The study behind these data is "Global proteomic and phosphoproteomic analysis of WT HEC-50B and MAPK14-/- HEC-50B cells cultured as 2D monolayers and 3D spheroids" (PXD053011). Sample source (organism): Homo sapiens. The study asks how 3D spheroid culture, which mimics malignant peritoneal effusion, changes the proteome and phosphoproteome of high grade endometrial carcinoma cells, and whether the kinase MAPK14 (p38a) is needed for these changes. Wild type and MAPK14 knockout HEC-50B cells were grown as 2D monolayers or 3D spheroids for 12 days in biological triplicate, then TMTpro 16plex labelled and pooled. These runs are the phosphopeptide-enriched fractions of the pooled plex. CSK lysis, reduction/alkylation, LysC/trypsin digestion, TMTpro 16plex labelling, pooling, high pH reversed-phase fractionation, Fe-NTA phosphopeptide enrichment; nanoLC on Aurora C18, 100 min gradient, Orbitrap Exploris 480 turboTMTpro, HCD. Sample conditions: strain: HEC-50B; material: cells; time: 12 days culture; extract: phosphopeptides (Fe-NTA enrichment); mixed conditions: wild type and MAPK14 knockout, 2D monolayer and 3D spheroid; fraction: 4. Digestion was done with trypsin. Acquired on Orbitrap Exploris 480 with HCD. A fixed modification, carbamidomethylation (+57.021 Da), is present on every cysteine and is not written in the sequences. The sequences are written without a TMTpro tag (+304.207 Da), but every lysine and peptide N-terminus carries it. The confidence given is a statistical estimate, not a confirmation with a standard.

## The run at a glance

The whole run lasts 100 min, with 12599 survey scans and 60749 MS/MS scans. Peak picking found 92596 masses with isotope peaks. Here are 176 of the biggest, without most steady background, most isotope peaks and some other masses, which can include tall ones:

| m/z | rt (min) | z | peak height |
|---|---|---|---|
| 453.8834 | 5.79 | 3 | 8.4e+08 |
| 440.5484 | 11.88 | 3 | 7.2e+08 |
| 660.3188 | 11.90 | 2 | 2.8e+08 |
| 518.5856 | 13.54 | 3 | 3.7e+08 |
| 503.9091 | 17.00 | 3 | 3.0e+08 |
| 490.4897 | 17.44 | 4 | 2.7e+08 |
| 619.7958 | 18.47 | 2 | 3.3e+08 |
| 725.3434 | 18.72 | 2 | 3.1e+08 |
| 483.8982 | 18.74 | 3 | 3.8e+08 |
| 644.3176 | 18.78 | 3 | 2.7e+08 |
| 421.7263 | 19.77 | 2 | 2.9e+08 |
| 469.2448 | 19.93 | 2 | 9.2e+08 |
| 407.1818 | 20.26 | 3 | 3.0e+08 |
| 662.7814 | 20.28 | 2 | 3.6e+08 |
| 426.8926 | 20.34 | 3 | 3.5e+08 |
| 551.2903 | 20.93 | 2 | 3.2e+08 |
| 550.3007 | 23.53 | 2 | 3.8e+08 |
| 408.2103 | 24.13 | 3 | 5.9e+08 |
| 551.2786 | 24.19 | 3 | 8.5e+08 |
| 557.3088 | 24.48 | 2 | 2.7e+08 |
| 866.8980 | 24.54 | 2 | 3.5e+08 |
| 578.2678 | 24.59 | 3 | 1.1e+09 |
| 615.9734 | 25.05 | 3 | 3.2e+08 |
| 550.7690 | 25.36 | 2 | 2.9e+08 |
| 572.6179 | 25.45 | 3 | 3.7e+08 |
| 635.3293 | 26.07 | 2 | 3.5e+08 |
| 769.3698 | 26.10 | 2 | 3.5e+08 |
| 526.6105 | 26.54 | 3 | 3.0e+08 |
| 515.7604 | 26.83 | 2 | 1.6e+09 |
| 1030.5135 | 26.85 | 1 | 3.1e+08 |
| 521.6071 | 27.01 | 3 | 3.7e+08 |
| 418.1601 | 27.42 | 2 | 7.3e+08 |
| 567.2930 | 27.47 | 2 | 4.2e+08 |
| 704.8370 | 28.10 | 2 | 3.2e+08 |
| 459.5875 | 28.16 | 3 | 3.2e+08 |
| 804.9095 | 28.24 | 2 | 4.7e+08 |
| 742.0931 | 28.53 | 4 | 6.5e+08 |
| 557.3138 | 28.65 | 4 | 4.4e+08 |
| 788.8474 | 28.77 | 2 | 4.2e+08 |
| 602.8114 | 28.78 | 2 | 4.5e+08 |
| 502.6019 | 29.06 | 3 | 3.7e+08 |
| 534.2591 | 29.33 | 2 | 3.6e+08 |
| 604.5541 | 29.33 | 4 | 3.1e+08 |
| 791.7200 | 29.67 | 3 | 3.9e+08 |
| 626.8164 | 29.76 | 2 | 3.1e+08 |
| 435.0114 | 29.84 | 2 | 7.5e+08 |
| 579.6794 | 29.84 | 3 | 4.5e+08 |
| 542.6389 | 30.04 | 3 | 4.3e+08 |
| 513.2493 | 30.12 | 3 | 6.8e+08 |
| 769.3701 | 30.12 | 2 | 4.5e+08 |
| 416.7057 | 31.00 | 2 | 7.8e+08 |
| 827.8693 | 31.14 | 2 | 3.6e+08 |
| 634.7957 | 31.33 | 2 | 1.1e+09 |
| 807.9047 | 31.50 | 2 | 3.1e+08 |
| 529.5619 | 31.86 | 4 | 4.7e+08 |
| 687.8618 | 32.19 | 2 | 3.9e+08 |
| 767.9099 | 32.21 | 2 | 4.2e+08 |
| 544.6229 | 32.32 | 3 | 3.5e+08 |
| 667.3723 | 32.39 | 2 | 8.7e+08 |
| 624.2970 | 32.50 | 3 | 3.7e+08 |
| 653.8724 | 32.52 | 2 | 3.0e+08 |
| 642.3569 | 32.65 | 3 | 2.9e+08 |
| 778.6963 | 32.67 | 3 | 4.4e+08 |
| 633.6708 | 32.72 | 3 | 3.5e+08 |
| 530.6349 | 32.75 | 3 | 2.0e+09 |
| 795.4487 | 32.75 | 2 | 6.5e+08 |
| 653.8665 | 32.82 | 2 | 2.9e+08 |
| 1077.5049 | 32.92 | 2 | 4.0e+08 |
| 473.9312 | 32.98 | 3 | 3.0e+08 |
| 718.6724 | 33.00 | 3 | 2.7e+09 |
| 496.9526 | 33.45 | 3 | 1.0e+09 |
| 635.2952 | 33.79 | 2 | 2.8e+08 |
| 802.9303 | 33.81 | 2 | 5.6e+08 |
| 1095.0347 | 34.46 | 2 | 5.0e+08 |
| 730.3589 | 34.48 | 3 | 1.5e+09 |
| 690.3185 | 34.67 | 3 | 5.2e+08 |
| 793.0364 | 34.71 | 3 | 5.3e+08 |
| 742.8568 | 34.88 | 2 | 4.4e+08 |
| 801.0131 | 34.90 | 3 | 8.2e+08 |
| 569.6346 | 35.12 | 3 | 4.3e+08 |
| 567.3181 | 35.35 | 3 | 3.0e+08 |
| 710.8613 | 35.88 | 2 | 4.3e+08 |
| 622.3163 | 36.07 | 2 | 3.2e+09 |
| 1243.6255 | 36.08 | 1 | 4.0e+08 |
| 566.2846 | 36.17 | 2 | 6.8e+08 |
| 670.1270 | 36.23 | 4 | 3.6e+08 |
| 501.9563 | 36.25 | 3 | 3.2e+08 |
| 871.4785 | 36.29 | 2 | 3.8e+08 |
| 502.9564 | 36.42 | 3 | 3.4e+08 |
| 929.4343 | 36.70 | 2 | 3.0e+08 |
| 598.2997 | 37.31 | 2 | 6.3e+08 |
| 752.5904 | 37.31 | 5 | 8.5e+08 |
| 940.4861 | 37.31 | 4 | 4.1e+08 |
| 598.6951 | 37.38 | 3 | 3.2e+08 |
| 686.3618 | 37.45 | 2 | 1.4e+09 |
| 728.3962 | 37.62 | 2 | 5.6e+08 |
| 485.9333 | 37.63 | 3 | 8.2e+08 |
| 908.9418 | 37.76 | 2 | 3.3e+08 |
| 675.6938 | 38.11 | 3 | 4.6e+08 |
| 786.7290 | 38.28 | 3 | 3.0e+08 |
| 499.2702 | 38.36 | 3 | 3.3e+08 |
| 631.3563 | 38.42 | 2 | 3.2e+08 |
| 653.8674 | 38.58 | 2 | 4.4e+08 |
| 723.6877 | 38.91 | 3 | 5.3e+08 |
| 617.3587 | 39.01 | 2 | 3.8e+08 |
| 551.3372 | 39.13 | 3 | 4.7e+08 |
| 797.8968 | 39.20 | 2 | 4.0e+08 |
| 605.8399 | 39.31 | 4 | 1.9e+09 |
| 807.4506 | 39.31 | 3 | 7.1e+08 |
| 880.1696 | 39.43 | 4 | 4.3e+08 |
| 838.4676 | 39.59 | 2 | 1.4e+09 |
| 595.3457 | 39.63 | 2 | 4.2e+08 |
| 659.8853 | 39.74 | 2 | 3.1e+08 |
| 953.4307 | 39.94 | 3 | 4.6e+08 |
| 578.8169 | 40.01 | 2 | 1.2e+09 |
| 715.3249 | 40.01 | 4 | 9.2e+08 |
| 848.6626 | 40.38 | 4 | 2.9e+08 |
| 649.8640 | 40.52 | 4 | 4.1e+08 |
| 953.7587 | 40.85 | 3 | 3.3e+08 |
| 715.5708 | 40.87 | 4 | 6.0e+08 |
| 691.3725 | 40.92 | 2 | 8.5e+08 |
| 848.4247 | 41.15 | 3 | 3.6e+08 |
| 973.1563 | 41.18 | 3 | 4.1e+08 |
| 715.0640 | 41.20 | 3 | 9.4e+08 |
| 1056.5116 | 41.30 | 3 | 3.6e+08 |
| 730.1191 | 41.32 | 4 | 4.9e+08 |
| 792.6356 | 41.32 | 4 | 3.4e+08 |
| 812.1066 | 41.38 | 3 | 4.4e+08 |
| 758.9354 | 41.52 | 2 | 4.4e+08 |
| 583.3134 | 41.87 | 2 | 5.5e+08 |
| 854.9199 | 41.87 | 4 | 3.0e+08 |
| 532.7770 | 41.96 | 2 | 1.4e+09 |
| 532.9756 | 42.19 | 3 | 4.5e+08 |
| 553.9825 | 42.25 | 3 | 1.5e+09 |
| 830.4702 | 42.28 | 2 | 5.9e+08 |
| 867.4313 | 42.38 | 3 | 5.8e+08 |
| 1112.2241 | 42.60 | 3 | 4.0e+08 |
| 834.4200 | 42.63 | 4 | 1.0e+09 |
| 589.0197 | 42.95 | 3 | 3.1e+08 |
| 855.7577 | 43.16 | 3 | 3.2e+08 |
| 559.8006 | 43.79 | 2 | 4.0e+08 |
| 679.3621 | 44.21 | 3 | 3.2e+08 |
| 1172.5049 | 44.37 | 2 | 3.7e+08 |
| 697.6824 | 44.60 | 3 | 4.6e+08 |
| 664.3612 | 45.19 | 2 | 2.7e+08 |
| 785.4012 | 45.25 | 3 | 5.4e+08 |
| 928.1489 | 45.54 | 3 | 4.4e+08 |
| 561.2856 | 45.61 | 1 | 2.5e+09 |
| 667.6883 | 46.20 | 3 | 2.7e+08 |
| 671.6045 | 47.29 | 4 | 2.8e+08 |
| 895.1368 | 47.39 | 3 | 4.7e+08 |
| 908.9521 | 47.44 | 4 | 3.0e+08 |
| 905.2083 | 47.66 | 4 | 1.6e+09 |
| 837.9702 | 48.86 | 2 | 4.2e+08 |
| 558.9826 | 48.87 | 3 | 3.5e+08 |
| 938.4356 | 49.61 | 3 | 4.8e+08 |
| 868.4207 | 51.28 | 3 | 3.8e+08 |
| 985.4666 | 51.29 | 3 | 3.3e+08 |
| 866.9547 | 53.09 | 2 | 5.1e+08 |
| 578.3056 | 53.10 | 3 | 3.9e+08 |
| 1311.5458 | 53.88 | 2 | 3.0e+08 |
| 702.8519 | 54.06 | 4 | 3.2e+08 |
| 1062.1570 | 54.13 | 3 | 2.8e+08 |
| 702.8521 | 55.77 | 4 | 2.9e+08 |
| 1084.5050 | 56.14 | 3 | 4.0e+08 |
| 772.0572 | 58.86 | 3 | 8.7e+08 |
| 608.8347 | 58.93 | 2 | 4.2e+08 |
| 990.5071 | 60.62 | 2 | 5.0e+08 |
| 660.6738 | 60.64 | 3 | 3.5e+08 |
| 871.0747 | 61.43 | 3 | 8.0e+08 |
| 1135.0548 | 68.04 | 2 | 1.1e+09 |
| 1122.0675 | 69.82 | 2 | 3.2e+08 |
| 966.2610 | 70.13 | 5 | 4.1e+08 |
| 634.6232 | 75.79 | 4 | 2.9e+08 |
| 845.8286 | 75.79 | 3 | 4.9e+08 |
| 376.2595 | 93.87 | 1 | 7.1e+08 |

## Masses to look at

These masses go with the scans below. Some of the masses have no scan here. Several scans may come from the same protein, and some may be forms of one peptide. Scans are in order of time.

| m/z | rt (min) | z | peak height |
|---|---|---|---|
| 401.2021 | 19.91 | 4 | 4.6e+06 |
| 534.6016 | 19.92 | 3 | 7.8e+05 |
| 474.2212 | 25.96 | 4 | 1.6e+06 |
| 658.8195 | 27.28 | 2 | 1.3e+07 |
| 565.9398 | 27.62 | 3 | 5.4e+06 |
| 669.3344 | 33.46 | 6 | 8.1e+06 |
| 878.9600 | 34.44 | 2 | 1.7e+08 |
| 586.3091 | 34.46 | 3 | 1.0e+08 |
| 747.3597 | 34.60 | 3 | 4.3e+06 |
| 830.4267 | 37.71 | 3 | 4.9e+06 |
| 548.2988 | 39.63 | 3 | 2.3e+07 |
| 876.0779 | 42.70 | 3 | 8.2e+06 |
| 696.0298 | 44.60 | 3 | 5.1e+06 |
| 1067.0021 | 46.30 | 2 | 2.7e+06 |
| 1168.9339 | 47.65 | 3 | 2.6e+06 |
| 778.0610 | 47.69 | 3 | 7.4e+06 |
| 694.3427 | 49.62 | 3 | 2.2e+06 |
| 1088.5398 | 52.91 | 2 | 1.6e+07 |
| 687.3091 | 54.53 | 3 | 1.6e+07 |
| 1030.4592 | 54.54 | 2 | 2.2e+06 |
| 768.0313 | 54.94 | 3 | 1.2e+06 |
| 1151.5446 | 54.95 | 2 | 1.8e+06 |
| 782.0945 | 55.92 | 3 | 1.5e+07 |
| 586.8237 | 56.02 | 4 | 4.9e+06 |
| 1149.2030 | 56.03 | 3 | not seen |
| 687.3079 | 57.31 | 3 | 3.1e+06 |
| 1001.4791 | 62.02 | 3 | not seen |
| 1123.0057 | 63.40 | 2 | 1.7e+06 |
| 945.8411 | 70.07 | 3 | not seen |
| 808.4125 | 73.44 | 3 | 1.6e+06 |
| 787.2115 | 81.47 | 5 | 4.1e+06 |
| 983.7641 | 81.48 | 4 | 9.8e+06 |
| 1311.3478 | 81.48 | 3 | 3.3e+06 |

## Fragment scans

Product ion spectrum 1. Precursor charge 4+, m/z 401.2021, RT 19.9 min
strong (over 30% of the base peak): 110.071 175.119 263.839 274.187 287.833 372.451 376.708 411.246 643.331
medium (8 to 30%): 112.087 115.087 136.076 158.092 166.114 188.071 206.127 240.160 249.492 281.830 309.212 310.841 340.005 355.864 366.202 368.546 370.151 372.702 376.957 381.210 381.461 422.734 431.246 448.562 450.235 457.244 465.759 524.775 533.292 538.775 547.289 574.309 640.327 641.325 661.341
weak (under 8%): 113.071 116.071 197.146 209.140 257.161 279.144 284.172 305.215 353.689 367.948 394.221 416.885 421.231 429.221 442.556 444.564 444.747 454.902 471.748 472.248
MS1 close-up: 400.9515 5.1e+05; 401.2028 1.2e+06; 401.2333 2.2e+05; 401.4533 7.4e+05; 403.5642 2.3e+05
Ions assigned:
| m/z | ion |
|---|---|
| 175.119 | y1 +R |
| 274.187 | y2 +V |
| 411.246 | y3 +H |
| 206.127 | y3++ |
| 574.309 | y4 +Y |
| 309.212 | b2++ +RR |
| 249.492 | b3+++ +E |
| 431.246 | b4++ +D |
| 287.833 | b4+++ |
| 158.092 | y1-NH3 |
| 257.161 | y2-NH3 |
| 394.221 | y3-NH3 |
| 279.144 | y4-NH3++ |
| 643.331 | y5-H3PO4 |
| 422.734 | b4-NH3++ |
| 465.759 | b5-H3PO4++ |
| 547.289 | b6-H3PO4++ |
| 376.708 | p-H3PO4++++ |
| 110.071 | imm. H |
| 112.087 | imm. R-NH3 |
| 136.076 | imm. Y |
| 305.215 | intact tag |
| 376.957 | p-H3PO4++++ 13C |
Candidates, best first: {"RREDS[Phospho]YHVR": "firm"}

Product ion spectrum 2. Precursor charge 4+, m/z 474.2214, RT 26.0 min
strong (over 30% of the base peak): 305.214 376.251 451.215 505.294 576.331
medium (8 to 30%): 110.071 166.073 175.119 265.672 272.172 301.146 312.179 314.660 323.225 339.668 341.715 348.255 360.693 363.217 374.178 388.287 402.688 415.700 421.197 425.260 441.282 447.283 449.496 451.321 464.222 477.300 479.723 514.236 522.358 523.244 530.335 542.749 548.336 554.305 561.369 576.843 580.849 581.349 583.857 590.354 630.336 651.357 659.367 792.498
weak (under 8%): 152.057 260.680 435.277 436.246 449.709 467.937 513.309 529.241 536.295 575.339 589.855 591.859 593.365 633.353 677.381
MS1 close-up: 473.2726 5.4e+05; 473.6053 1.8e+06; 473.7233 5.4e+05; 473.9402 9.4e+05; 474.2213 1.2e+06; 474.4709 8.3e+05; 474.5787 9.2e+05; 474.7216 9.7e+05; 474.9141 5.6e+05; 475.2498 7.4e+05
Ions assigned: nothing assigned
Candidates, best first: unassigned

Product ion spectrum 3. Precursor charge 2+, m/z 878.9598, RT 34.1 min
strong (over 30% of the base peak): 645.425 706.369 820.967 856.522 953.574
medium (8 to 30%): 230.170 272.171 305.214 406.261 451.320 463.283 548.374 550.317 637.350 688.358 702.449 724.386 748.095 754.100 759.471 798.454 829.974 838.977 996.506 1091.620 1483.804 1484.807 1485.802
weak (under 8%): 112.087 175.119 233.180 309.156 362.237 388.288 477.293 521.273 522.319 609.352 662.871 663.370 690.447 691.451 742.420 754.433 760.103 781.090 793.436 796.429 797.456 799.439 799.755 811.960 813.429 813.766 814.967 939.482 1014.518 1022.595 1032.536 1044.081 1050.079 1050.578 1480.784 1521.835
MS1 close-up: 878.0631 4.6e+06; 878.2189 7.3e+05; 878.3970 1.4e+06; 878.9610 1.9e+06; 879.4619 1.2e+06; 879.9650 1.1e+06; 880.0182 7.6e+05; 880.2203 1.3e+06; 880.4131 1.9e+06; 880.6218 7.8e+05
Ions assigned:
| m/z | ion |
|---|---|
| 451.320 | y1 +K |
| 548.374 | y2 +P |
| 645.425 | y3 +P |
| 702.449 | y4 +G |
| 759.471 | y5 +G |
| 856.522 | y6 +P |
| 953.574 | y7 +P |
| 477.293 | y7++ |
| 406.261 | b1 +T |
| 463.283 | b2 +G |
| 550.317 | b3 +S |
| 637.350 | b4 +S |
| 1022.595 | y8-H3PO4 |
| 706.369 | b5-H3PO4 |
| 1014.518 | b9-H3PO4 |
| 522.319 | a3 |
| 609.352 | a4 |
| 829.974 | p-H3PO4++ |
| 309.156 | int. PPGG |
| 305.214 | intact tag |
Candidates, best first: {"TGSSS[Phospho]PPGGPPK": "firm"}

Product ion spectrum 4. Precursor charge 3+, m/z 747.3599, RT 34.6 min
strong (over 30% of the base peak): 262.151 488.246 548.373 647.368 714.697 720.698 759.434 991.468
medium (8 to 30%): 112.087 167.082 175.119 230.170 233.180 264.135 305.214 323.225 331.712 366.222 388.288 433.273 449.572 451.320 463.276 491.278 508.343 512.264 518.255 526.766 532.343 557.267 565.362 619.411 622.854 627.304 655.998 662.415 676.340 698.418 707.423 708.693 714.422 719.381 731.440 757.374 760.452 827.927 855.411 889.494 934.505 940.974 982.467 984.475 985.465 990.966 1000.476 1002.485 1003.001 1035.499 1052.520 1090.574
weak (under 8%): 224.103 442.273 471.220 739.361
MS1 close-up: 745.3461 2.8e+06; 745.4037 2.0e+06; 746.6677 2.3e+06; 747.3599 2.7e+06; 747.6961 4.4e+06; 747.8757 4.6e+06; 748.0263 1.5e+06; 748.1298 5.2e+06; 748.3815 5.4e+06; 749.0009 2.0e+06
Ions assigned:
| m/z | ion |
|---|---|
| 175.119 | y1 +R |
| 262.151 | y2 +S |
| 488.246 | y4 +PE |
| 433.273 | b1 +Q |
| 532.343 | b2 +V |
| 647.368 | b3 +D |
| 760.452 | b4 +L |
| 889.494 | b5 +E |
| 1090.574 | b7 +SN |
| 471.220 | y4-NH3 |
| 557.267 | y5-H3PO4 |
| 1052.520 | y9-H3PO4 |
| 526.766 | y9-H3PO4++ |
| 627.304 | y11-H3PO4++ |
| 855.411 | y15-H3PO4++ |
| 827.927 | b12-H3PO4++ |
| 940.974 | b14-H3PO4++ |
| 714.697 | p-H3PO4+++ |
| 112.087 | imm. R-NH3 |
| 305.214 | intact tag |
Candidates, best first: {"QVDLESNPQNRS[Phospho]PESR": "firm"}

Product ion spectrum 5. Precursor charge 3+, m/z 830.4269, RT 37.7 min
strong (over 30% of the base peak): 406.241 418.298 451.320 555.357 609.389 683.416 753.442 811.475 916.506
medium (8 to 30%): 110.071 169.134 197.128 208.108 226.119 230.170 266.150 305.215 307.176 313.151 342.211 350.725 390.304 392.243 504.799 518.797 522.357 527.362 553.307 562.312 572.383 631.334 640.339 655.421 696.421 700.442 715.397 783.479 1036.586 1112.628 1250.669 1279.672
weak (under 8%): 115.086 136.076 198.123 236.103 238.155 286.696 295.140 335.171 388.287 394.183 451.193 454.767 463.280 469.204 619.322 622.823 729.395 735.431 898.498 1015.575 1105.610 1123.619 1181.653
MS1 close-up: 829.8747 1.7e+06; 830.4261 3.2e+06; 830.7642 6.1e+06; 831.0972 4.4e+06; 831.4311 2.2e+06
Ions assigned:
| m/z | ion |
|---|---|
| 451.320 | y1 +K |
| 522.357 | y2 +A |
| 609.389 | y3 +S |
| 696.421 | y4 +S |
| 753.442 | y5 +G |
| 916.506 | y6 +Y |
| 1015.575 | y7 +V |
| 1112.628 | y8 +P |
| 418.298 | b1 +I |
| 555.357 | b2 +H |
| 683.416 | b3 +Q |
| 342.211 | b3++ |
| 811.475 | b4 +Q |
| 406.241 | b4++ |
| 454.767 | b5++ +P |
| 1036.586 | b6 +Q |
| 518.797 | b6++ |
| 1123.619 | b7 +S |
| 562.312 | b7++ |
| 735.431 | y5-H2O |
| 898.498 | y6-H2O |
| 1181.653 | y9-H3PO4 |
| 1105.610 | b7-H2O |
| 553.307 | b7-H2O++ |
| 1279.672 | b9-H3PO4 |
| 640.339 | b9-H3PO4++ |
| 390.304 | a1 |
| 527.362 | a2 |
| 655.421 | a3 |
| 783.479 | a4 |
| 169.134 | int. PV-CO |
| 197.128 | int. PV |
| 198.123 | int. QP-CO |
| 226.119 | int. QP |
| 295.140 | int. PQS-H2O |
| 313.151 | int. PQS |
| 394.183 | int. HQQ |
| 110.071 | imm. H |
| 136.076 | imm. Y |
| 305.215 | intact tag |
Candidates, best first: {"IHQQPQSSS[Phospho]PVYGSSAK": "good", "IHQQPQSS[Phospho]SPVYGSSAK": "speculative"}

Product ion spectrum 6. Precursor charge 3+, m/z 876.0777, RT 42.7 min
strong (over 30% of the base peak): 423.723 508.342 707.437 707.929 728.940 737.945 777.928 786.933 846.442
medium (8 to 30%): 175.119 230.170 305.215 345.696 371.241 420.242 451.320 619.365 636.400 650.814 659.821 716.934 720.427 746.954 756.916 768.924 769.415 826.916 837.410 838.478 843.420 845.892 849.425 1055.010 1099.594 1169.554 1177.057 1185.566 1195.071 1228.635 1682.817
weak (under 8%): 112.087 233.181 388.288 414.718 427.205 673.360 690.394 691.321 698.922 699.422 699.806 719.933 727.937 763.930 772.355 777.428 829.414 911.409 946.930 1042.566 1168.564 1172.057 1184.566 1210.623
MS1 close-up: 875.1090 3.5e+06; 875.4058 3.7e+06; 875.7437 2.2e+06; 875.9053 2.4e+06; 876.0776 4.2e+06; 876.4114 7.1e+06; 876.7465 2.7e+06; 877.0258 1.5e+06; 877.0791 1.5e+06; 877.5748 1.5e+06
Ions assigned:
| m/z | ion |
|---|---|
| 451.320 | y1 +K |
| 508.342 | y2 +G |
| 636.400 | y3 +Q |
| 707.437 | y4 +A |
| 838.478 | y5 +M |
| 1042.566 | y7 +GF |
| 1099.594 | y8 +G |
| 1228.635 | y9 +E |
| 1682.817 | y14 |
| 420.242 | b1 +D |
| 345.696 | b4++ +GGR |
| 699.806 | b11++ |
| 1210.623 | y9-H2O |
| 1055.010 | y19-H3PO4++ |
| 673.360 | b4-NH3 |
| 846.442 | b6-H3PO4 |
| 423.723 | b6-H3PO4++ |
| 650.814 | b11-H3PO4++ |
| 772.355 | b14-H3PO4++ |
| 845.892 | b15-H3PO4++ |
| 911.409 | b16-H3PO4++ |
| 946.930 | b17-H3PO4++ |
| 843.420 | p-H3PO4+++ |
| 112.087 | imm. R-NH3 |
| 305.215 | intact tag |
Candidates, best first: {"DGGRSS[Phospho]PGGQDEGGFMAQGK": "good"}

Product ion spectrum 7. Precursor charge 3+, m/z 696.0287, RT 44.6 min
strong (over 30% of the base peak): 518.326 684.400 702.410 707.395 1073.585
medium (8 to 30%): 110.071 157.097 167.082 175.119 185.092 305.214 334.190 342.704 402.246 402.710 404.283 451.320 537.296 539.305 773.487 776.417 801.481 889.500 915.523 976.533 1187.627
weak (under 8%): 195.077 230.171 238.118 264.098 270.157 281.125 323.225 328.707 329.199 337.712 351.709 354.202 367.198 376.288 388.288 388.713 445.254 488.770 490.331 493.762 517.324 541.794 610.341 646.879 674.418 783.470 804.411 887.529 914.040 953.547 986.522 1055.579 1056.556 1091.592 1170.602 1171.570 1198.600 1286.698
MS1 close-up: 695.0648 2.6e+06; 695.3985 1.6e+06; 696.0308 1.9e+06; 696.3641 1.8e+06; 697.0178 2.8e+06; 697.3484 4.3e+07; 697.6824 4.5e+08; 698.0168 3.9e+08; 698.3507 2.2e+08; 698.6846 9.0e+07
Ions assigned:
| m/z | ion |
|---|---|
| 175.119 | y1 +R |
| 402.246 | y4 +GVA |
| 539.305 | y5 +H |
| 270.157 | y5++ |
| 610.341 | y6 +A |
| 707.395 | y7 +P |
| 354.202 | y7++ |
| 1171.570 | y11 |
| 404.283 | b1 +V |
| 518.326 | b2 +N |
| 702.410 | b4 +PS |
| 801.481 | b5 +V |
| 915.523 | b6 +N |
| 776.417 | y8-H3PO4 |
| 388.713 | y8-H3PO4++ |
| 889.500 | y9-H3PO4 |
| 445.254 | y9-H3PO4++ |
| 976.533 | y10-H3PO4 |
| 488.770 | y10-H3PO4++ |
| 1073.585 | y11-H3PO4 |
| 537.296 | y11-H3PO4++ |
| 1187.627 | y12-H3PO4 |
| 1286.698 | y13-H3PO4 |
| 684.400 | b4-H2O |
| 783.470 | b5-H2O |
| 376.288 | a1 |
| 490.331 | a2 |
| 674.418 | a4 |
| 773.487 | a5 |
| 887.529 | a6 |
| 157.097 | int. GV |
| 167.082 | int. PS-H2O |
| 185.092 | int. PS |
| 110.071 | imm. H |
| 305.214 | intact tag |
Candidates, best first: {"VNPSVNPSIS[Phospho]PAHGVAR": "firm"}

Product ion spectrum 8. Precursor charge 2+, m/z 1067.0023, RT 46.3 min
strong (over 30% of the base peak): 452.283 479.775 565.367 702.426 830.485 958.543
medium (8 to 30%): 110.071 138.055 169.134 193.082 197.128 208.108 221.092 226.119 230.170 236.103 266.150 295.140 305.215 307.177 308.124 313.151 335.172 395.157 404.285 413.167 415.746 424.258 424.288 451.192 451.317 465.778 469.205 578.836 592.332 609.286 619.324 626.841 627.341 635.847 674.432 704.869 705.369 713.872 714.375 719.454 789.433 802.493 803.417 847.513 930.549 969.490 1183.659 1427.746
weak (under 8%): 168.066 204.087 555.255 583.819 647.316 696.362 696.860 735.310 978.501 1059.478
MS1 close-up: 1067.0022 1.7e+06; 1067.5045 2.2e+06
Ions assigned:
| m/z | ion |
|---|---|
| 193.082 | y2 +SS |
| 413.167 | y4 +YG |
| 609.286 | y6 +PV |
| 452.283 | b1 +F |
| 565.367 | b2 +I |
| 702.426 | b3 +H |
| 830.485 | b4 +Q |
| 958.543 | b5 +Q |
| 1183.659 | b7 +PQ |
| 635.847 | b8++ +S |
| 395.157 | y4-H2O |
| 626.841 | b8-H2O++ |
| 713.872 | b10-H3PO4++ |
| 424.288 | a1 |
| 674.432 | a3 |
| 802.493 | a4 |
| 930.549 | a5 |
| 169.134 | int. PV-CO |
| 197.128 | int. PV |
| 221.092 | int. YG |
| 226.119 | int. QP |
| 295.140 | int. PQS-H2O |
| 308.124 | int. YGS |
| 313.151 | int. PQS |
| 110.071 | imm. H |
| 305.215 | intact tag |
| 627.341 | b8-H2O++ 13C |
| 714.375 | b10-H3PO4++ 13C |
Candidates, best first: {"FIHQQPQSSS[Phospho]PVYGSS": "fair", "FIHQQPQSS[Phospho]SPVYGSS": "speculative"}

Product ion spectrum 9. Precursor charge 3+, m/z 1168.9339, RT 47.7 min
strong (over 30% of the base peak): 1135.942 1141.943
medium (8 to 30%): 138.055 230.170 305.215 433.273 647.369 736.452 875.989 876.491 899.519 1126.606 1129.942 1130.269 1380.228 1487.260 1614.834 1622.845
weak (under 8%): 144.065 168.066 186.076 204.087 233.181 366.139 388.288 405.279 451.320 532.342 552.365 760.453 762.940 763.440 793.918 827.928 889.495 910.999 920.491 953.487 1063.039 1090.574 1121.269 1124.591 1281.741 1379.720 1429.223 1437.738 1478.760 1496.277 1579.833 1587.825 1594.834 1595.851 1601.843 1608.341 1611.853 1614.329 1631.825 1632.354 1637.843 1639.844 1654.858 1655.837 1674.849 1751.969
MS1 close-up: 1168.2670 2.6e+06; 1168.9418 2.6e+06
Ions assigned:
| m/z | ion |
|---|---|
| 451.320 | y1 +K |
| 552.365 | y2 +T |
| 736.452 | y4 +PS |
| 899.519 | y5 +Y |
| 1281.741 | y9 |
| 762.940 | y11++ +SR |
| 875.989 | y13++ +PE |
| 433.273 | b1 +Q |
| 532.342 | b2 +V |
| 647.369 | b3 +D |
| 760.453 | b4 +L |
| 889.495 | b5 +E |
| 1090.574 | b7 +SN |
| 1379.720 | y22-H3PO4++ |
| 1654.858 | b12-H3PO4 |
| 827.928 | b12-H3PO4++ |
| 405.279 | a1 |
| 305.215 | intact tag |
| 763.440 | y11++ 13C |
| 876.491 | y13++ 13C |
| 1380.228 | y22-H3PO4++ 13C |
Candidates, best first: {"QVDLESNPQNRS[Phospho]PESRPSVVYPSTK selected as M+2": "tentative", "QVDLESNPQN[Deamidated]RS[Phospho]PESRPSVVYPSTK selected as M+1": "speculative", "QVDLESNPQ[Deamidated]NRS[Phospho]PESRPSVVYPSTK selected as M+1": "speculative"}

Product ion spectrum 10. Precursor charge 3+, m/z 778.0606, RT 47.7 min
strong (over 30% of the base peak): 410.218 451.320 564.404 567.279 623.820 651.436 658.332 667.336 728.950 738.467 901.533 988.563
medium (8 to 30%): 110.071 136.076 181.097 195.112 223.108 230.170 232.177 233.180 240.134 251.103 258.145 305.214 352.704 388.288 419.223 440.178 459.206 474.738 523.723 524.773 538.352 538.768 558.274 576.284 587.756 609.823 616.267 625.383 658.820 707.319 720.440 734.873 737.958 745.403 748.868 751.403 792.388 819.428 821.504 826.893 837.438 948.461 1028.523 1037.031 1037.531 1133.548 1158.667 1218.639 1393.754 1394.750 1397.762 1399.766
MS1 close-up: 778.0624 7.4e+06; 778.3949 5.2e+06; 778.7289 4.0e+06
Ions assigned:
| m/z | ion |
|---|---|
| 451.320 | y1 +K |
| 564.404 | y2 +L |
| 651.436 | y3 +S |
| 738.467 | y4 +S |
| 901.533 | y5 +Y |
| 988.563 | y6 +S |
| 1158.667 | y8 +GL |
| 459.206 | b5++ |
| 523.723 | b6++ +E |
| 587.756 | b7++ +Q |
| 616.267 | b8++ +G |
| 1397.762 | y10-H2O |
| 352.704 | b4-H3PO4++ |
| 819.428 | b5-H3PO4 |
| 410.218 | b5-H3PO4++ |
| 474.738 | b6-H3PO4++ |
| 538.768 | b7-H3PO4++ |
| 1133.548 | b8-H3PO4 |
| 567.279 | b8-H3PO4++ |
| 623.820 | b9-H3PO4++ |
| 667.336 | b10-H3PO4++ |
| 707.319 | b10-H2O++ |
| 748.868 | b11-H3PO4++ |
| 792.388 | b12-H3PO4++ |
| 745.403 | p-H3PO4+++ |
| 223.108 | int. SY-CO |
| 240.134 | int. GLS-H2O |
| 251.103 | int. SY |
| 258.145 | int. GLS |
| 136.076 | imm. Y |
| 305.214 | intact tag |
Candidates, best first: {"RSSS[Phospho]DEQGLSYSSLK": "tentative", "RSS[Phospho]SDEQGLSYSSLK": "speculative", "RS[Phospho]SSDEQGLSYSSLK": "speculative"}

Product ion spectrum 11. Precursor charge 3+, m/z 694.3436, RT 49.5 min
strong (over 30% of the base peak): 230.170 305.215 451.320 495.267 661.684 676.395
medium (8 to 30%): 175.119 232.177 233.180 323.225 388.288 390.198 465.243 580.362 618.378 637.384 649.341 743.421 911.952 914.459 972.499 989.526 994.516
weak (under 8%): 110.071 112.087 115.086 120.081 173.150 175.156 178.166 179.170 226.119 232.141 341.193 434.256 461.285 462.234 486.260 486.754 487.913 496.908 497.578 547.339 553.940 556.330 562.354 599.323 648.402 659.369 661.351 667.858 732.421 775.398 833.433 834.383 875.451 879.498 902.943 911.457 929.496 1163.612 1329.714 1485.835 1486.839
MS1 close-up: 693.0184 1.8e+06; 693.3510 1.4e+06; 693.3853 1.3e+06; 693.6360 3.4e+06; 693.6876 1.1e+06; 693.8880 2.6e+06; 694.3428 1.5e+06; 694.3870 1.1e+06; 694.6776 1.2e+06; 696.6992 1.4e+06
Ions assigned:
| m/z | ion |
|---|---|
| 175.119 | y1 +R |
| 232.141 | y2 +G |
| 434.256 | b1 +E |
| 547.339 | b2 +L |
| 618.378 | b3 +A |
| 732.421 | b4 +N |
| 879.498 | b5 +F |
| 994.516 | b6 +D |
| 667.858 | b9++ +PSR |
| 495.267 | y5-H3PO4 |
| 649.341 | y7-H3PO4 |
| 989.526 | y10-H3PO4 |
| 775.398 | y15-H3PO4++ |
| 833.433 | b13-NH3++ |
| 661.684 | p-H3PO4+++ |
| 341.193 | int. PSR |
| 112.087 | imm. R-NH3 |
| 120.081 | imm. F |
| 305.215 | intact tag |
Candidates, best first: {"ELANFDPSRPGPPS[Phospho]GR": "good", "ELANFDPS[Phospho]RPGPPSGR": "speculative"}

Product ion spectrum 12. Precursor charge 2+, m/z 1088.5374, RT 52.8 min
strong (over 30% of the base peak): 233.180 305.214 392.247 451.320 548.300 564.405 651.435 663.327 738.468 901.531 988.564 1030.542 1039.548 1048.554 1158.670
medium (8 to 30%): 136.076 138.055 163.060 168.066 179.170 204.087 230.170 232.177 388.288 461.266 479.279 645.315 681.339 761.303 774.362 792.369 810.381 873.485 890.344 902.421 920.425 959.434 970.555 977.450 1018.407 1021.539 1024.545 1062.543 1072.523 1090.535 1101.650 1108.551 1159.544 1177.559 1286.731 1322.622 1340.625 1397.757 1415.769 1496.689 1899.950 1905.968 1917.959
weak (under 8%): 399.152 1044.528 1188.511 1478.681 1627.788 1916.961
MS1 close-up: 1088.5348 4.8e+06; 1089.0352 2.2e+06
Ions assigned:
| m/z | ion |
|---|---|
| 451.320 | y1 +K |
| 564.405 | y2 +L |
| 651.435 | y3 +S |
| 738.468 | y4 +S |
| 901.531 | y5 +Y |
| 988.564 | y6 +S |
| 1101.650 | y7 +L |
| 1158.670 | y8 +G |
| 1286.731 | y9 +Q |
| 1415.769 | y10 +E |
| 392.247 | b1 +S |
| 479.279 | b2 +S |
| 761.303 | b4 +S[Phospho]D |
| 890.344 | b5 +E |
| 1018.407 | b6 +Q |
| 1188.511 | b8 +GL |
| 970.555 | y6-H2O |
| 1397.757 | y10-H2O |
| 461.266 | b2-H2O |
| 548.300 | b3-H3PO4 |
| 663.327 | b4-H3PO4 |
| 792.369 | b5-H3PO4 |
| 920.425 | b6-H3PO4 |
| 977.450 | b7-H3PO4 |
| 1090.535 | b8-H3PO4 |
| 1177.559 | b9-H3PO4 |
| 1340.625 | b10-H3PO4 |
| 1627.788 | b13-H3PO4 |
| 1039.548 | p-H3PO4++ |
| 136.076 | imm. Y |
| 305.214 | intact tag |
Candidates, best first: {"SSS[Phospho]DEQGLSYSSLK": "good"}

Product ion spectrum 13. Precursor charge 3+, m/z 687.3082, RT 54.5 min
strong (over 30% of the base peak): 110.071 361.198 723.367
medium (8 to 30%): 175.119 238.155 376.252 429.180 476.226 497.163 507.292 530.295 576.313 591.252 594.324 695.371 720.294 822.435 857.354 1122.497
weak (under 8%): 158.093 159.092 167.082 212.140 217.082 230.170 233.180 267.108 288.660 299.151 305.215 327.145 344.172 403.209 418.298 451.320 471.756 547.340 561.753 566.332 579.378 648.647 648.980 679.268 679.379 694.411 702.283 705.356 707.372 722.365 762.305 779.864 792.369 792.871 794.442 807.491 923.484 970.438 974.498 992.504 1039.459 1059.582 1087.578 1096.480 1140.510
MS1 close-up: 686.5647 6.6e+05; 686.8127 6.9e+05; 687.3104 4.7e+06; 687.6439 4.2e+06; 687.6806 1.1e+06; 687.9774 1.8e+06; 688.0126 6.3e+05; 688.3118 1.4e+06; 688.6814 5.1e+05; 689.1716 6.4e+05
Ions assigned:
| m/z | ion |
|---|---|
| 175.119 | y1 +R |
| 361.198 | y2 +W |
| 476.226 | y3 +D |
| 591.252 | y4 +D |
| 720.294 | y5 +E |
| 857.354 | y6 +H |
| 429.180 | y6++ |
| 970.438 | y7 +L |
| 376.252 | b1 +A |
| 507.292 | b2 +M |
| 594.324 | b3 +S |
| 723.367 | b4 +E |
| 822.435 | b5 +V |
| 923.484 | b6 +T |
| 158.093 | y1-NH3 |
| 344.172 | y2-NH3 |
| 702.283 | y5-H2O |
| 1039.459 | y8-H3PO4 |
| 1140.510 | y9-H3PO4 |
| 576.313 | b3-H2O |
| 705.356 | b4-H2O |
| 992.504 | b7-H3PO4 |
| 566.332 | a3 |
| 695.371 | a4 |
| 794.442 | a5 |
| 217.082 | int. SE |
| 267.108 | int. HE |
| 497.163 | int. EVTS[Phospho] |
| 110.071 | imm. H |
| 159.092 | imm. W |
| 305.215 | intact tag |
Candidates, best first: {"AMSEVTS[Phospho]LHEDDWR": "firm"}

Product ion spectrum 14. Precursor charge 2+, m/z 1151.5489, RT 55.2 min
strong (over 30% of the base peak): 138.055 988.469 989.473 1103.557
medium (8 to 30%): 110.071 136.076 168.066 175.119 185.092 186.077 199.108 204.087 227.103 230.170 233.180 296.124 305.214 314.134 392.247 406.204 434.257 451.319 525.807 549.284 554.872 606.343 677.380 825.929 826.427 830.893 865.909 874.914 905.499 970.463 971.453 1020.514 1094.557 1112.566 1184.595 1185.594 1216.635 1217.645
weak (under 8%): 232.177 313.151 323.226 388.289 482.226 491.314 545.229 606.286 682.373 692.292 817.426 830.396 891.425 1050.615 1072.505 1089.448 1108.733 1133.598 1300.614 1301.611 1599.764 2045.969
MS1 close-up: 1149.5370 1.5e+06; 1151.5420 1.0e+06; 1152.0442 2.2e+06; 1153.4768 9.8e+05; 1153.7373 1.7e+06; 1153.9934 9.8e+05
Ions assigned:
| m/z | ion |
|---|---|
| 175.119 | y1 +R |
| 406.204 | y4 +SGS |
| 606.286 | y6 +AE |
| 891.425 | y9 +PST |
| 988.469 | y10 +P |
| 392.247 | b1 +S |
| 491.314 | b2 +V |
| 606.343 | b3 +D |
| 677.380 | b4 +A |
| 905.499 | b6 +LD |
| 1020.514 | b7 +D |
| 1133.598 | b8 +L |
| 970.463 | y10-H2O |
| 971.453 | y10-NH3 |
| 1184.595 | y12-H3PO4 |
| 1216.635 | b9-H3PO4 |
| 305.214 | intact tag |
| 1185.594 | y12-H3PO4 13C |
Candidates, best first: {"SVDALDDLT[Phospho]PPSTAESGSR": "good"}

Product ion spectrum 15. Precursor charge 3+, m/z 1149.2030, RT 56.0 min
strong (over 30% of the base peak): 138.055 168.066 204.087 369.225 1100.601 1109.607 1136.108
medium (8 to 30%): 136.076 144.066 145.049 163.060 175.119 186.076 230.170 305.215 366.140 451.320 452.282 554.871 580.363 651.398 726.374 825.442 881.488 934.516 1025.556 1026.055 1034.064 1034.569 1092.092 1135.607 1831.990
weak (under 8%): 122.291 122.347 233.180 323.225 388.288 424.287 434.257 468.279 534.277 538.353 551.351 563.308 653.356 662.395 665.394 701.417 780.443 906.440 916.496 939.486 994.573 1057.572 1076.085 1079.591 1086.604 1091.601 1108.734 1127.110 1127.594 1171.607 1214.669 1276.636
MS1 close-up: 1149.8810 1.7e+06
Ions assigned:
| m/z | ion |
|---|---|
| 451.320 | y1 +K |
| 580.363 | y2 +E |
| 651.398 | y3 +A |
| 780.443 | y4 +E |
| 881.488 | y5 +T |
| 994.573 | y6 +L |
| 1214.669 | y8 +GY |
| 452.282 | b1 +F |
| 551.351 | b2 +V |
| 665.394 | b3 +N |
| 424.287 | a1 |
| 138.055 | oxonium HexNAc fragment |
| 144.066 | oxonium HexNAc fragment |
| 168.066 | oxonium HexNAc-2H2O |
| 186.076 | oxonium HexNAc-H2O |
| 204.087 | oxonium HexNAc |
| 366.140 | oxonium HexHexNAc |
| 1034.064 | Y0++ |
| 1135.607 | Y1++ |
| 136.076 | imm. Y |
| 305.215 | intact tag |
| 1034.569 | Y0++ 13C |
| 1136.108 | Y1++ 13C |
Candidates, best first: {"FVN[Glycan:HexNAc2Hex6]STGYLTEAEK": "good"}

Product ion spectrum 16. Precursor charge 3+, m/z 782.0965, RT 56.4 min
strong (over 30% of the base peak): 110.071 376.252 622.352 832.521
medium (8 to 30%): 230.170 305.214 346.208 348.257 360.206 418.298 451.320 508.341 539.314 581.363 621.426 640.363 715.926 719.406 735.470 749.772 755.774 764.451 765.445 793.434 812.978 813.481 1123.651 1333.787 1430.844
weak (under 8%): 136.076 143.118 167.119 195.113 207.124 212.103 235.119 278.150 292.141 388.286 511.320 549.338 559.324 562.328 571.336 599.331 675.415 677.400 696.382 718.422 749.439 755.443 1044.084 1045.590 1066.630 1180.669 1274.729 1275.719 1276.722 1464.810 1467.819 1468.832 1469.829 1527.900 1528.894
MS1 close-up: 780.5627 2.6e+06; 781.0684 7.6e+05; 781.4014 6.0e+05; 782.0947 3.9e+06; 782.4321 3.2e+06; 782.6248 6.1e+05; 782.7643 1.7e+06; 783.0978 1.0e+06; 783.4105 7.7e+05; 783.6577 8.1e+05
Ions assigned:
| m/z | ion |
|---|---|
| 451.320 | y1 +K |
| 508.341 | y2 +G |
| 621.426 | y3 +L |
| 735.470 | y4 +N |
| 832.521 | y5 +P |
| 1066.630 | y7 +PH |
| 1123.651 | y8 +G |
| 562.328 | y8++ |
| 1333.787 | y10 +PL |
| 1430.844 | y11 +P |
| 715.926 | y11++ |
| 1527.900 | y12 +P |
| 764.451 | y12++ |
| 812.978 | y13++ +P |
| 376.252 | b1 +A |
| 539.314 | b2 +Y |
| 622.352 | b3-H3PO4 |
| 719.406 | b4-H3PO4 |
| 1180.669 | b9-H3PO4 |
| 348.257 | a1 |
| 511.320 | a2 |
| 749.439 | p-H3PO4+++ |
| 167.119 | int. PP-CO |
| 195.113 | int. PP |
| 207.124 | int. PH-CO |
| 212.103 | int. PN |
| 235.119 | int. PH |
| 292.141 | int. GPH |
| 559.324 | int. PPPPLG |
| 599.331 | int. PPLGPH |
| 110.071 | imm. H |
| 136.076 | imm. Y |
| 305.214 | intact tag |
| 749.772 | p-H3PO4+++ 13C |
| 813.481 | y13++ 13C |
| 1528.894 | y12 13C |
Candidates, best first: {"AYT[Phospho]PPPPLGPHPNLGK": "firm"}

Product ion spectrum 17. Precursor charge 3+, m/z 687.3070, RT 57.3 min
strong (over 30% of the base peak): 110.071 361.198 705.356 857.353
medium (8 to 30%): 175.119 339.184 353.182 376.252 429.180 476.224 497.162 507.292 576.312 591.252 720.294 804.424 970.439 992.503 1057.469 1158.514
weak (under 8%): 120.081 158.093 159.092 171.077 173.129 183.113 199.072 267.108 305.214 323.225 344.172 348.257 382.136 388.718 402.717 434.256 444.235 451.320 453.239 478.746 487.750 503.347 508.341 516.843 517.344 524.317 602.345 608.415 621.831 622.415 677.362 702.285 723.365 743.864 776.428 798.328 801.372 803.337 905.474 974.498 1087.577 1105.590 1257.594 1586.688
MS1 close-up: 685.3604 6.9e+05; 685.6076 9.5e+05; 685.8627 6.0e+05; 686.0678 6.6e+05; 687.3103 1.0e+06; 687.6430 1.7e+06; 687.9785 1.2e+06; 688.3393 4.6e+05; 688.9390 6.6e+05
The same precursor as scan 13, but 3 min later. A modification may sit on another residue here, which would move the fragments between the two sites. Recurring here: scan 13's y1, y2, y3, y4, y5, y6, y6++ and y7.
Ions assigned:
| m/z | ion |
|---|---|
| 175.119 | y1 +R |
| 361.198 | y2 +W |
| 476.224 | y3 +D |
| 591.252 | y4 +D |
| 720.294 | y5 +E |
| 857.353 | y6 +H |
| 429.180 | y6++ |
| 970.439 | y7 +L |
| 1057.469 | y8 +S |
| 1158.514 | y9 +T |
| 1257.594 | y10 +V |
| 376.252 | b1 +A |
| 507.292 | b2 +M |
| 803.337 | b4 +S[Phospho]E |
| 158.093 | y1-NH3 |
| 344.172 | y2-NH3 |
| 702.285 | y5-H2O |
| 1586.688 | y13-H3PO4 |
| 576.312 | b3-H3PO4 |
| 705.356 | b4-H3PO4 |
| 804.424 | b5-H3PO4 |
| 905.474 | b6-H3PO4 |
| 992.503 | b7-H3PO4 |
| 1105.590 | b8-H3PO4 |
| 621.831 | b9-H3PO4++ |
| 743.864 | b11-H3PO4++ |
| 801.372 | b12-H3PO4++ |
| 348.257 | a1 |
| 267.108 | int. HE |
| 382.136 | int. HED |
| 497.162 | int. S[Phospho]EVT |
| 110.071 | imm. H |
| 159.092 | imm. W |
| 305.214 | intact tag |
Candidates, best first: {"AMS[Phospho]EVTSLHEDDWR": "firm"}

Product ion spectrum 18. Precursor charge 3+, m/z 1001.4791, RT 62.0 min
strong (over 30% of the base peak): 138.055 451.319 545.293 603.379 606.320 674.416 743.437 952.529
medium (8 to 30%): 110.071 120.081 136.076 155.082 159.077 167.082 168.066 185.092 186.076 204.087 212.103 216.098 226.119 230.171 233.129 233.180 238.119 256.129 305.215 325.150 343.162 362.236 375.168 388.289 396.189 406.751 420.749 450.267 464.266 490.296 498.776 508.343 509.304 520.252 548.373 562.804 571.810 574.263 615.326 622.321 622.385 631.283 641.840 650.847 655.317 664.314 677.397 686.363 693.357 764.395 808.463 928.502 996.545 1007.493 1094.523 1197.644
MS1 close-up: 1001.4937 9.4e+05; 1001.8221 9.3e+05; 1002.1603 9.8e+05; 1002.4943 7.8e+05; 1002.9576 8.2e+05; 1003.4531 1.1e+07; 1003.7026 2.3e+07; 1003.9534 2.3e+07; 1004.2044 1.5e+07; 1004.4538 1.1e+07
Ions assigned:
| m/z | ion |
|---|---|
| 451.319 | y1 +K |
| 508.343 | y2 +G |
| 622.385 | y3 +N |
| 808.463 | y4 +W |
| 362.236 | b1 +G |
| 509.304 | b2 +F |
| 677.397 | b4 +PA |
| 120.081 | imm. F |
| 136.076 | imm. Y |
| 305.215 | intact tag |
Candidates, best first: {"GFPAPS[Phospho]QSSTSDEEPGAYWNGK selected as M+2": "speculative", "GFPAPSQS[Phospho]STSDEEPGAYWNGK selected as M+2": "speculative", "GFPAPSQSSTSDEEPGAY[Phospho]WNGK selected as M+2": "speculative", "GFPAPSQSS[Phospho]TSDEEPGAYWNGK selected as M+2": "speculative"}

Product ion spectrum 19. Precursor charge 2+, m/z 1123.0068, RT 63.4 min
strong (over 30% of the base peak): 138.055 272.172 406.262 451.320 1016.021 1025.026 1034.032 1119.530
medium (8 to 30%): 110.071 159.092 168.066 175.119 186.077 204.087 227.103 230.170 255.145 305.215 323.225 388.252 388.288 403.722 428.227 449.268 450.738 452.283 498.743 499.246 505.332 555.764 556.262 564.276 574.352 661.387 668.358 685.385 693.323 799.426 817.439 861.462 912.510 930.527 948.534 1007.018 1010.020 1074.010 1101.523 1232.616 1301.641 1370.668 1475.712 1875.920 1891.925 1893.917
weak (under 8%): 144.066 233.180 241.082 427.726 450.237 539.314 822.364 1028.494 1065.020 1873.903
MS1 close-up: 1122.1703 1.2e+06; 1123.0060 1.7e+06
Ions assigned:
| m/z | ion |
|---|---|
| 175.119 | y1 +R |
| 272.172 | y2 +P |
| 564.276 | y4 +YE |
| 693.323 | y5 +E |
| 822.364 | y6 +E |
| 1119.530 | y9 +PSL |
| 1232.616 | y10 +L |
| 406.262 | b1 +T |
| 505.332 | b2 +V |
| 255.145 | y2-NH3 |
| 1101.523 | y9-H2O |
| 1301.641 | y11-H3PO4 |
| 1475.712 | y13-H3PO4 |
| 574.352 | b3-H3PO4 |
| 661.387 | b4-H3PO4 |
| 1028.494 | b7-H3PO4 |
| 1074.010 | p-H3PO4++ |
| 556.262 | int. PSLEE |
| 305.215 | intact tag |
Candidates, best first: {"TVS[Phospho]SSS[Phospho]LPSLEEYEPR": "good", "TVS[Phospho]SS[Phospho]SLPSLEEYEPR": "speculative"}

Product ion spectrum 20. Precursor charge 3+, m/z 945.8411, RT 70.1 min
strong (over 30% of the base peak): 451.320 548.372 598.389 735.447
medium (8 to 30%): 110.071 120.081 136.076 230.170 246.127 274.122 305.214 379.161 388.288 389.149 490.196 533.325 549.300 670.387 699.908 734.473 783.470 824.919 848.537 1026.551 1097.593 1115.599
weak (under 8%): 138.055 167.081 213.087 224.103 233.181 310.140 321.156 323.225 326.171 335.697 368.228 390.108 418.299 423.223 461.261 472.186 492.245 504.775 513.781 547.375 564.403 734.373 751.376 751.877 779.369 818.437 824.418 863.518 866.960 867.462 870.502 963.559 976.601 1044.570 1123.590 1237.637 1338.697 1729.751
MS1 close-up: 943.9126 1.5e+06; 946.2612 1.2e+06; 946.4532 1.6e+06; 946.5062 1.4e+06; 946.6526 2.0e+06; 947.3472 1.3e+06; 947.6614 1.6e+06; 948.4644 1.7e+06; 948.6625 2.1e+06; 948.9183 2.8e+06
Ions assigned:
| m/z | ion |
|---|---|
| 451.320 | y1 +K |
| 548.372 | y2 +P |
| 734.473 | y4 +SV |
| 863.518 | y5 +E |
| 976.601 | y6 +L |
| 699.908 | y10++ |
| 418.299 | b1 +I |
| 533.325 | b2 +D |
| 670.387 | b3 +H |
| 335.697 | b3++ |
| 783.470 | b4 +L |
| 870.502 | b5 +S |
| 1044.570 | b7 +SS |
| 1115.599 | b8 +A |
| 1026.551 | b7-H2O |
| 513.781 | b7-H2O++ |
| 1097.593 | b8-H2O |
| 549.300 | b8-H2O++ |
| 1338.697 | b11-H3PO4 |
| 824.418 | b14-H3PO4++ |
| 213.087 | int. PD |
| 310.140 | int. PPD |
| 326.171 | int. PDL |
| 423.223 | int. PPDL |
| 110.071 | imm. H |
| 305.214 | intact tag |
| 824.919 | b14-H3PO4++ 13C |
Candidates, best first: {"IDHLSSSAPGS[Phospho]PPDLLESVPK selected as M+1": "fair", "IDHLSSS[Phospho]APGSPPDLLESVPK selected as M+1": "speculative", "IDHLSS[Phospho]SAPGSPPDLLESVPK selected as M+1": "speculative"}

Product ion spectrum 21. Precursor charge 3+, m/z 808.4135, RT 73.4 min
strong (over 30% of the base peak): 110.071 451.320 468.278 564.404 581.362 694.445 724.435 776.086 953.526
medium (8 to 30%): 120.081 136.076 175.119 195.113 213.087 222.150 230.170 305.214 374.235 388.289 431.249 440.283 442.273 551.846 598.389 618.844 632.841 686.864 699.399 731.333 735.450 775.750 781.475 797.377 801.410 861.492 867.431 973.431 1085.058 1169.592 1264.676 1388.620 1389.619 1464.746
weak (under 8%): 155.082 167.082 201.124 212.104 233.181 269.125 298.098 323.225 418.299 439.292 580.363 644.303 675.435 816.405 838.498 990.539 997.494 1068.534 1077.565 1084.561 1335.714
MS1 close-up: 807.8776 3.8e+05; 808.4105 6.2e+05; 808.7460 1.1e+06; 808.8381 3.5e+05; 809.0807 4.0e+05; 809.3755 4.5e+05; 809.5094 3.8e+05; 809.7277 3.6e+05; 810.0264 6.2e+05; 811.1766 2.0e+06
Ions assigned:
| m/z | ion |
|---|---|
| 451.320 | y1 +K |
| 564.404 | y2 +L |
| 724.435 | y3 +C |
| 861.492 | y4 +H |
| 431.249 | y4++ |
| 990.539 | y5 +E |
| 468.278 | b1 +Y |
| 581.362 | b2 +L |
| 694.445 | b3 +L |
| 781.475 | b4 +S |
| 838.498 | b5 +G |
| 953.526 | b6 +D |
| 686.864 | y9-H3PO4++ |
| 816.405 | y12-H3PO4++ |
| 1264.676 | b9-H3PO4 |
| 1335.714 | b10-H3PO4 |
| 1464.746 | b11-H3PO4 |
| 801.410 | b12-H3PO4++ |
| 440.283 | a1 |
| 775.750 | p-H3PO4+++ |
| 201.124 | int. LS |
| 298.098 | int. HC |
| 110.071 | imm. H |
| 136.076 | imm. Y |
| 305.214 | intact tag |
Candidates, best first: {"YLLSGDIS[Phospho]EAEHCLK": "firm"}

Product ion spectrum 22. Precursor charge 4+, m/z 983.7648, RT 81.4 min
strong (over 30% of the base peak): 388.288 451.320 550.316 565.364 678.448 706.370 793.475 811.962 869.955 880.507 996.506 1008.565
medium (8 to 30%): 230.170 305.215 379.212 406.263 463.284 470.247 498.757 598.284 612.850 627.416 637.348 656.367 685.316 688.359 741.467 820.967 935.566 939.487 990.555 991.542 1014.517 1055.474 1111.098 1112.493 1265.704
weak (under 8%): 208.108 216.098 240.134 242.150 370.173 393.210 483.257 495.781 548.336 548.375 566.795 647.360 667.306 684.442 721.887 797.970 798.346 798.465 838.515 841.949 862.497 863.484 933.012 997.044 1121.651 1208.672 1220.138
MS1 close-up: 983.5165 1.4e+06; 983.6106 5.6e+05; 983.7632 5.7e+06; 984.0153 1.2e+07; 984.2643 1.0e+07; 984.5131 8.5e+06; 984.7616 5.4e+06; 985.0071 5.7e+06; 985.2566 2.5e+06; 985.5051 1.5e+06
Compared with scan 3, this peptide measures about 2175.13 Da heavier. The peaks in common include that scan's b1, b2, b3, b4 and y1.
Ions assigned:
| m/z | ion |
|---|---|
| 451.320 | y1 +K |
| 565.364 | y2 +N |
| 678.448 | y3 +L |
| 793.475 | y4 +D |
| 880.507 | y5 +S |
| 1008.565 | y6 +Q |
| 1121.651 | y7 +L |
| 1208.672 | y8 +S |
| 1265.704 | y9 +G |
| 406.263 | b1 +T |
| 463.284 | b2 +G |
| 550.316 | b3 +S |
| 637.348 | b4 +S |
| 1055.474 | b8 |
| 1112.493 | b9 +G |
| 869.955 | b12++ +PPK |
| 548.336 | y2-NH3 |
| 862.497 | y5-H2O |
| 863.484 | y5-NH3 |
| 990.555 | y6-H2O |
| 991.542 | y6-NH3 |
| 495.781 | y6-H2O++ |
| 706.370 | b5-H3PO4 |
| 1014.517 | b9-H3PO4 |
| 820.967 | b12-H3PO4++ |
| 216.098 | int. SQ |
| 242.150 | int. QL |
| 370.173 | int. PGSQ |
| 483.257 | int. PGSQL |
| 598.284 | int. PGSQLD |
| 627.416 | int. PPK |
| 684.442 | int. GPPK |
| 838.515 | int. PGGPPK |
| 305.215 | intact tag |
Candidates, best first: {"TGSSS[Phospho]PPGGPPKPGSQLDSMLGSLQSDLNK": "firm"}

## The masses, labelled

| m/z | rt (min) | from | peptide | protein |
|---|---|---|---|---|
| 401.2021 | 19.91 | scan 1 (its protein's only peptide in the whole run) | RREDS[Phospho]YHVR | CLK2 (rests on one peptide) |
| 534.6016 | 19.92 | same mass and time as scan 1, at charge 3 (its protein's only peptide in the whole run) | RREDS[Phospho]YHVR | CLK2 (rests on one peptide) |
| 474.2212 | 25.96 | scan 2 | unassigned | - |
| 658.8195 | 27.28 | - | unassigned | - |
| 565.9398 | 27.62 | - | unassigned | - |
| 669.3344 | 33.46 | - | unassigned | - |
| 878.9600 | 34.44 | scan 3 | TGSSS[Phospho]PPGGPPK | PXN |
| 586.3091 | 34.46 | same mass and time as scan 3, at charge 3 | TGSSS[Phospho]PPGGPPK | PXN |
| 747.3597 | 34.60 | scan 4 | QVDLESNPQNRS[Phospho]PESR | HELZ |
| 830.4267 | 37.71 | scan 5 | IHQQPQSSS[Phospho]PVYGSSAK (site uncertain) | PXN |
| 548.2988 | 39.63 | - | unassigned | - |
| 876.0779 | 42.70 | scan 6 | DGGRSS[Phospho]PGGQDEGGFMAQGK | PXN |
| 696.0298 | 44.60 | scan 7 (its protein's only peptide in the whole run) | VNPSVNPSIS[Phospho]PAHGVAR | NCOA1 (rests on one peptide) |
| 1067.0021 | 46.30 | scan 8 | FIHQQPQSSS[Phospho]PVYGSS (site uncertain) | PXN |
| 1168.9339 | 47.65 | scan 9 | QVDLESNPQNRS[Phospho]PESRPSVVYPSTK selected as M+2 (uncertain) | HELZ |
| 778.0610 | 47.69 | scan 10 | RSSS[Phospho]DEQGLSYSSLK (site uncertain) | IL1RAP |
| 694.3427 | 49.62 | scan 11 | ELANFDPSRPGPPS[Phospho]GR (site uncertain) | LSR |
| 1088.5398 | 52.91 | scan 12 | SSS[Phospho]DEQGLSYSSLK | IL1RAP |
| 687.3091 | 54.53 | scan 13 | AMSEVTS[Phospho]LHEDDWR | LSR |
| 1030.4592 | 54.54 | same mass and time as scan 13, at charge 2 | AMSEVTS[Phospho]LHEDDWR | LSR |
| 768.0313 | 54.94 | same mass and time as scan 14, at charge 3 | SVDALDDLT[Phospho]PPSTAESGSR | LSR |
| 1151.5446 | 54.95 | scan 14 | SVDALDDLT[Phospho]PPSTAESGSR | LSR |
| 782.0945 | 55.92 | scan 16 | AYT[Phospho]PPPPLGPHPNLGK | HELZ |
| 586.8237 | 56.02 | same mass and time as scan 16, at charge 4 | AYT[Phospho]PPPPLGPHPNLGK | HELZ |
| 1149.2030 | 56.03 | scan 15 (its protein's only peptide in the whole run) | FVN[Glycan:HexNAc2Hex6]STGYLTEAEK | SUMF1 (rests on one peptide) |
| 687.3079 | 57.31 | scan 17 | AMS[Phospho]EVTSLHEDDWR | LSR |
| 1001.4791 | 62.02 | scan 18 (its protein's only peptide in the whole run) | GFPAPS[Phospho]QSSTSDEEPGAYWNGK selected as M+2 (only a guess) | CGN, if the peptide is right (rests on one peptide) |
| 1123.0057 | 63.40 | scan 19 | TVS[Phospho]SSS[Phospho]LPSLEEYEPR (site uncertain) | HELZ |
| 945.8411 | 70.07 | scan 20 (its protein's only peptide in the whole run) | IDHLSSSAPGS[Phospho]PPDLLESVPK selected as M+1 (site uncertain) | RC3H1 (rests on one peptide) |
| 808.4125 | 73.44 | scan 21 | YLLSGDIS[Phospho]EAEHCLK | PDCD4 |
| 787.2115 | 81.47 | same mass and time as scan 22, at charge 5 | TGSSS[Phospho]PPGGPPKPGSQLDSMLGSLQSDLNK | PXN |
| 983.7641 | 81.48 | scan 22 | TGSSS[Phospho]PPGGPPKPGSQLDSMLGSLQSDLNK | PXN |
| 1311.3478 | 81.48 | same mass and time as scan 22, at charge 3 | TGSSS[Phospho]PPGGPPKPGSQLDSMLGSLQSDLNK | PXN |

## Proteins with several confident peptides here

- Scans 3, 5, 6, 8 and 22: 5 peptides of Paxillin (PXN, P49023). These scans cover residues 76-93 and 298-347 of its 591 residues.
- Scans 4, 9, 16 and 19: 4 peptides of Probable helicase with zinc finger domain (HELZ, P42694). These scans cover residues 1161-1176, 1306-1330 and 1736-1751 of its 1942 residues.
- Scans 10 and 12: 2 peptides of Interleukin-1 receptor accessory protein (IL1RAP, Q9NPH3). These scans cover residues 554-568 of its 570 residues.
- Scans 11, 13, 14 and 17: 3 peptides of Lipolysis-stimulated lipoprotein receptor (LSR, Q86X29). These scans cover residues 411-426, 430-443 and 493-511 of its 649 residues.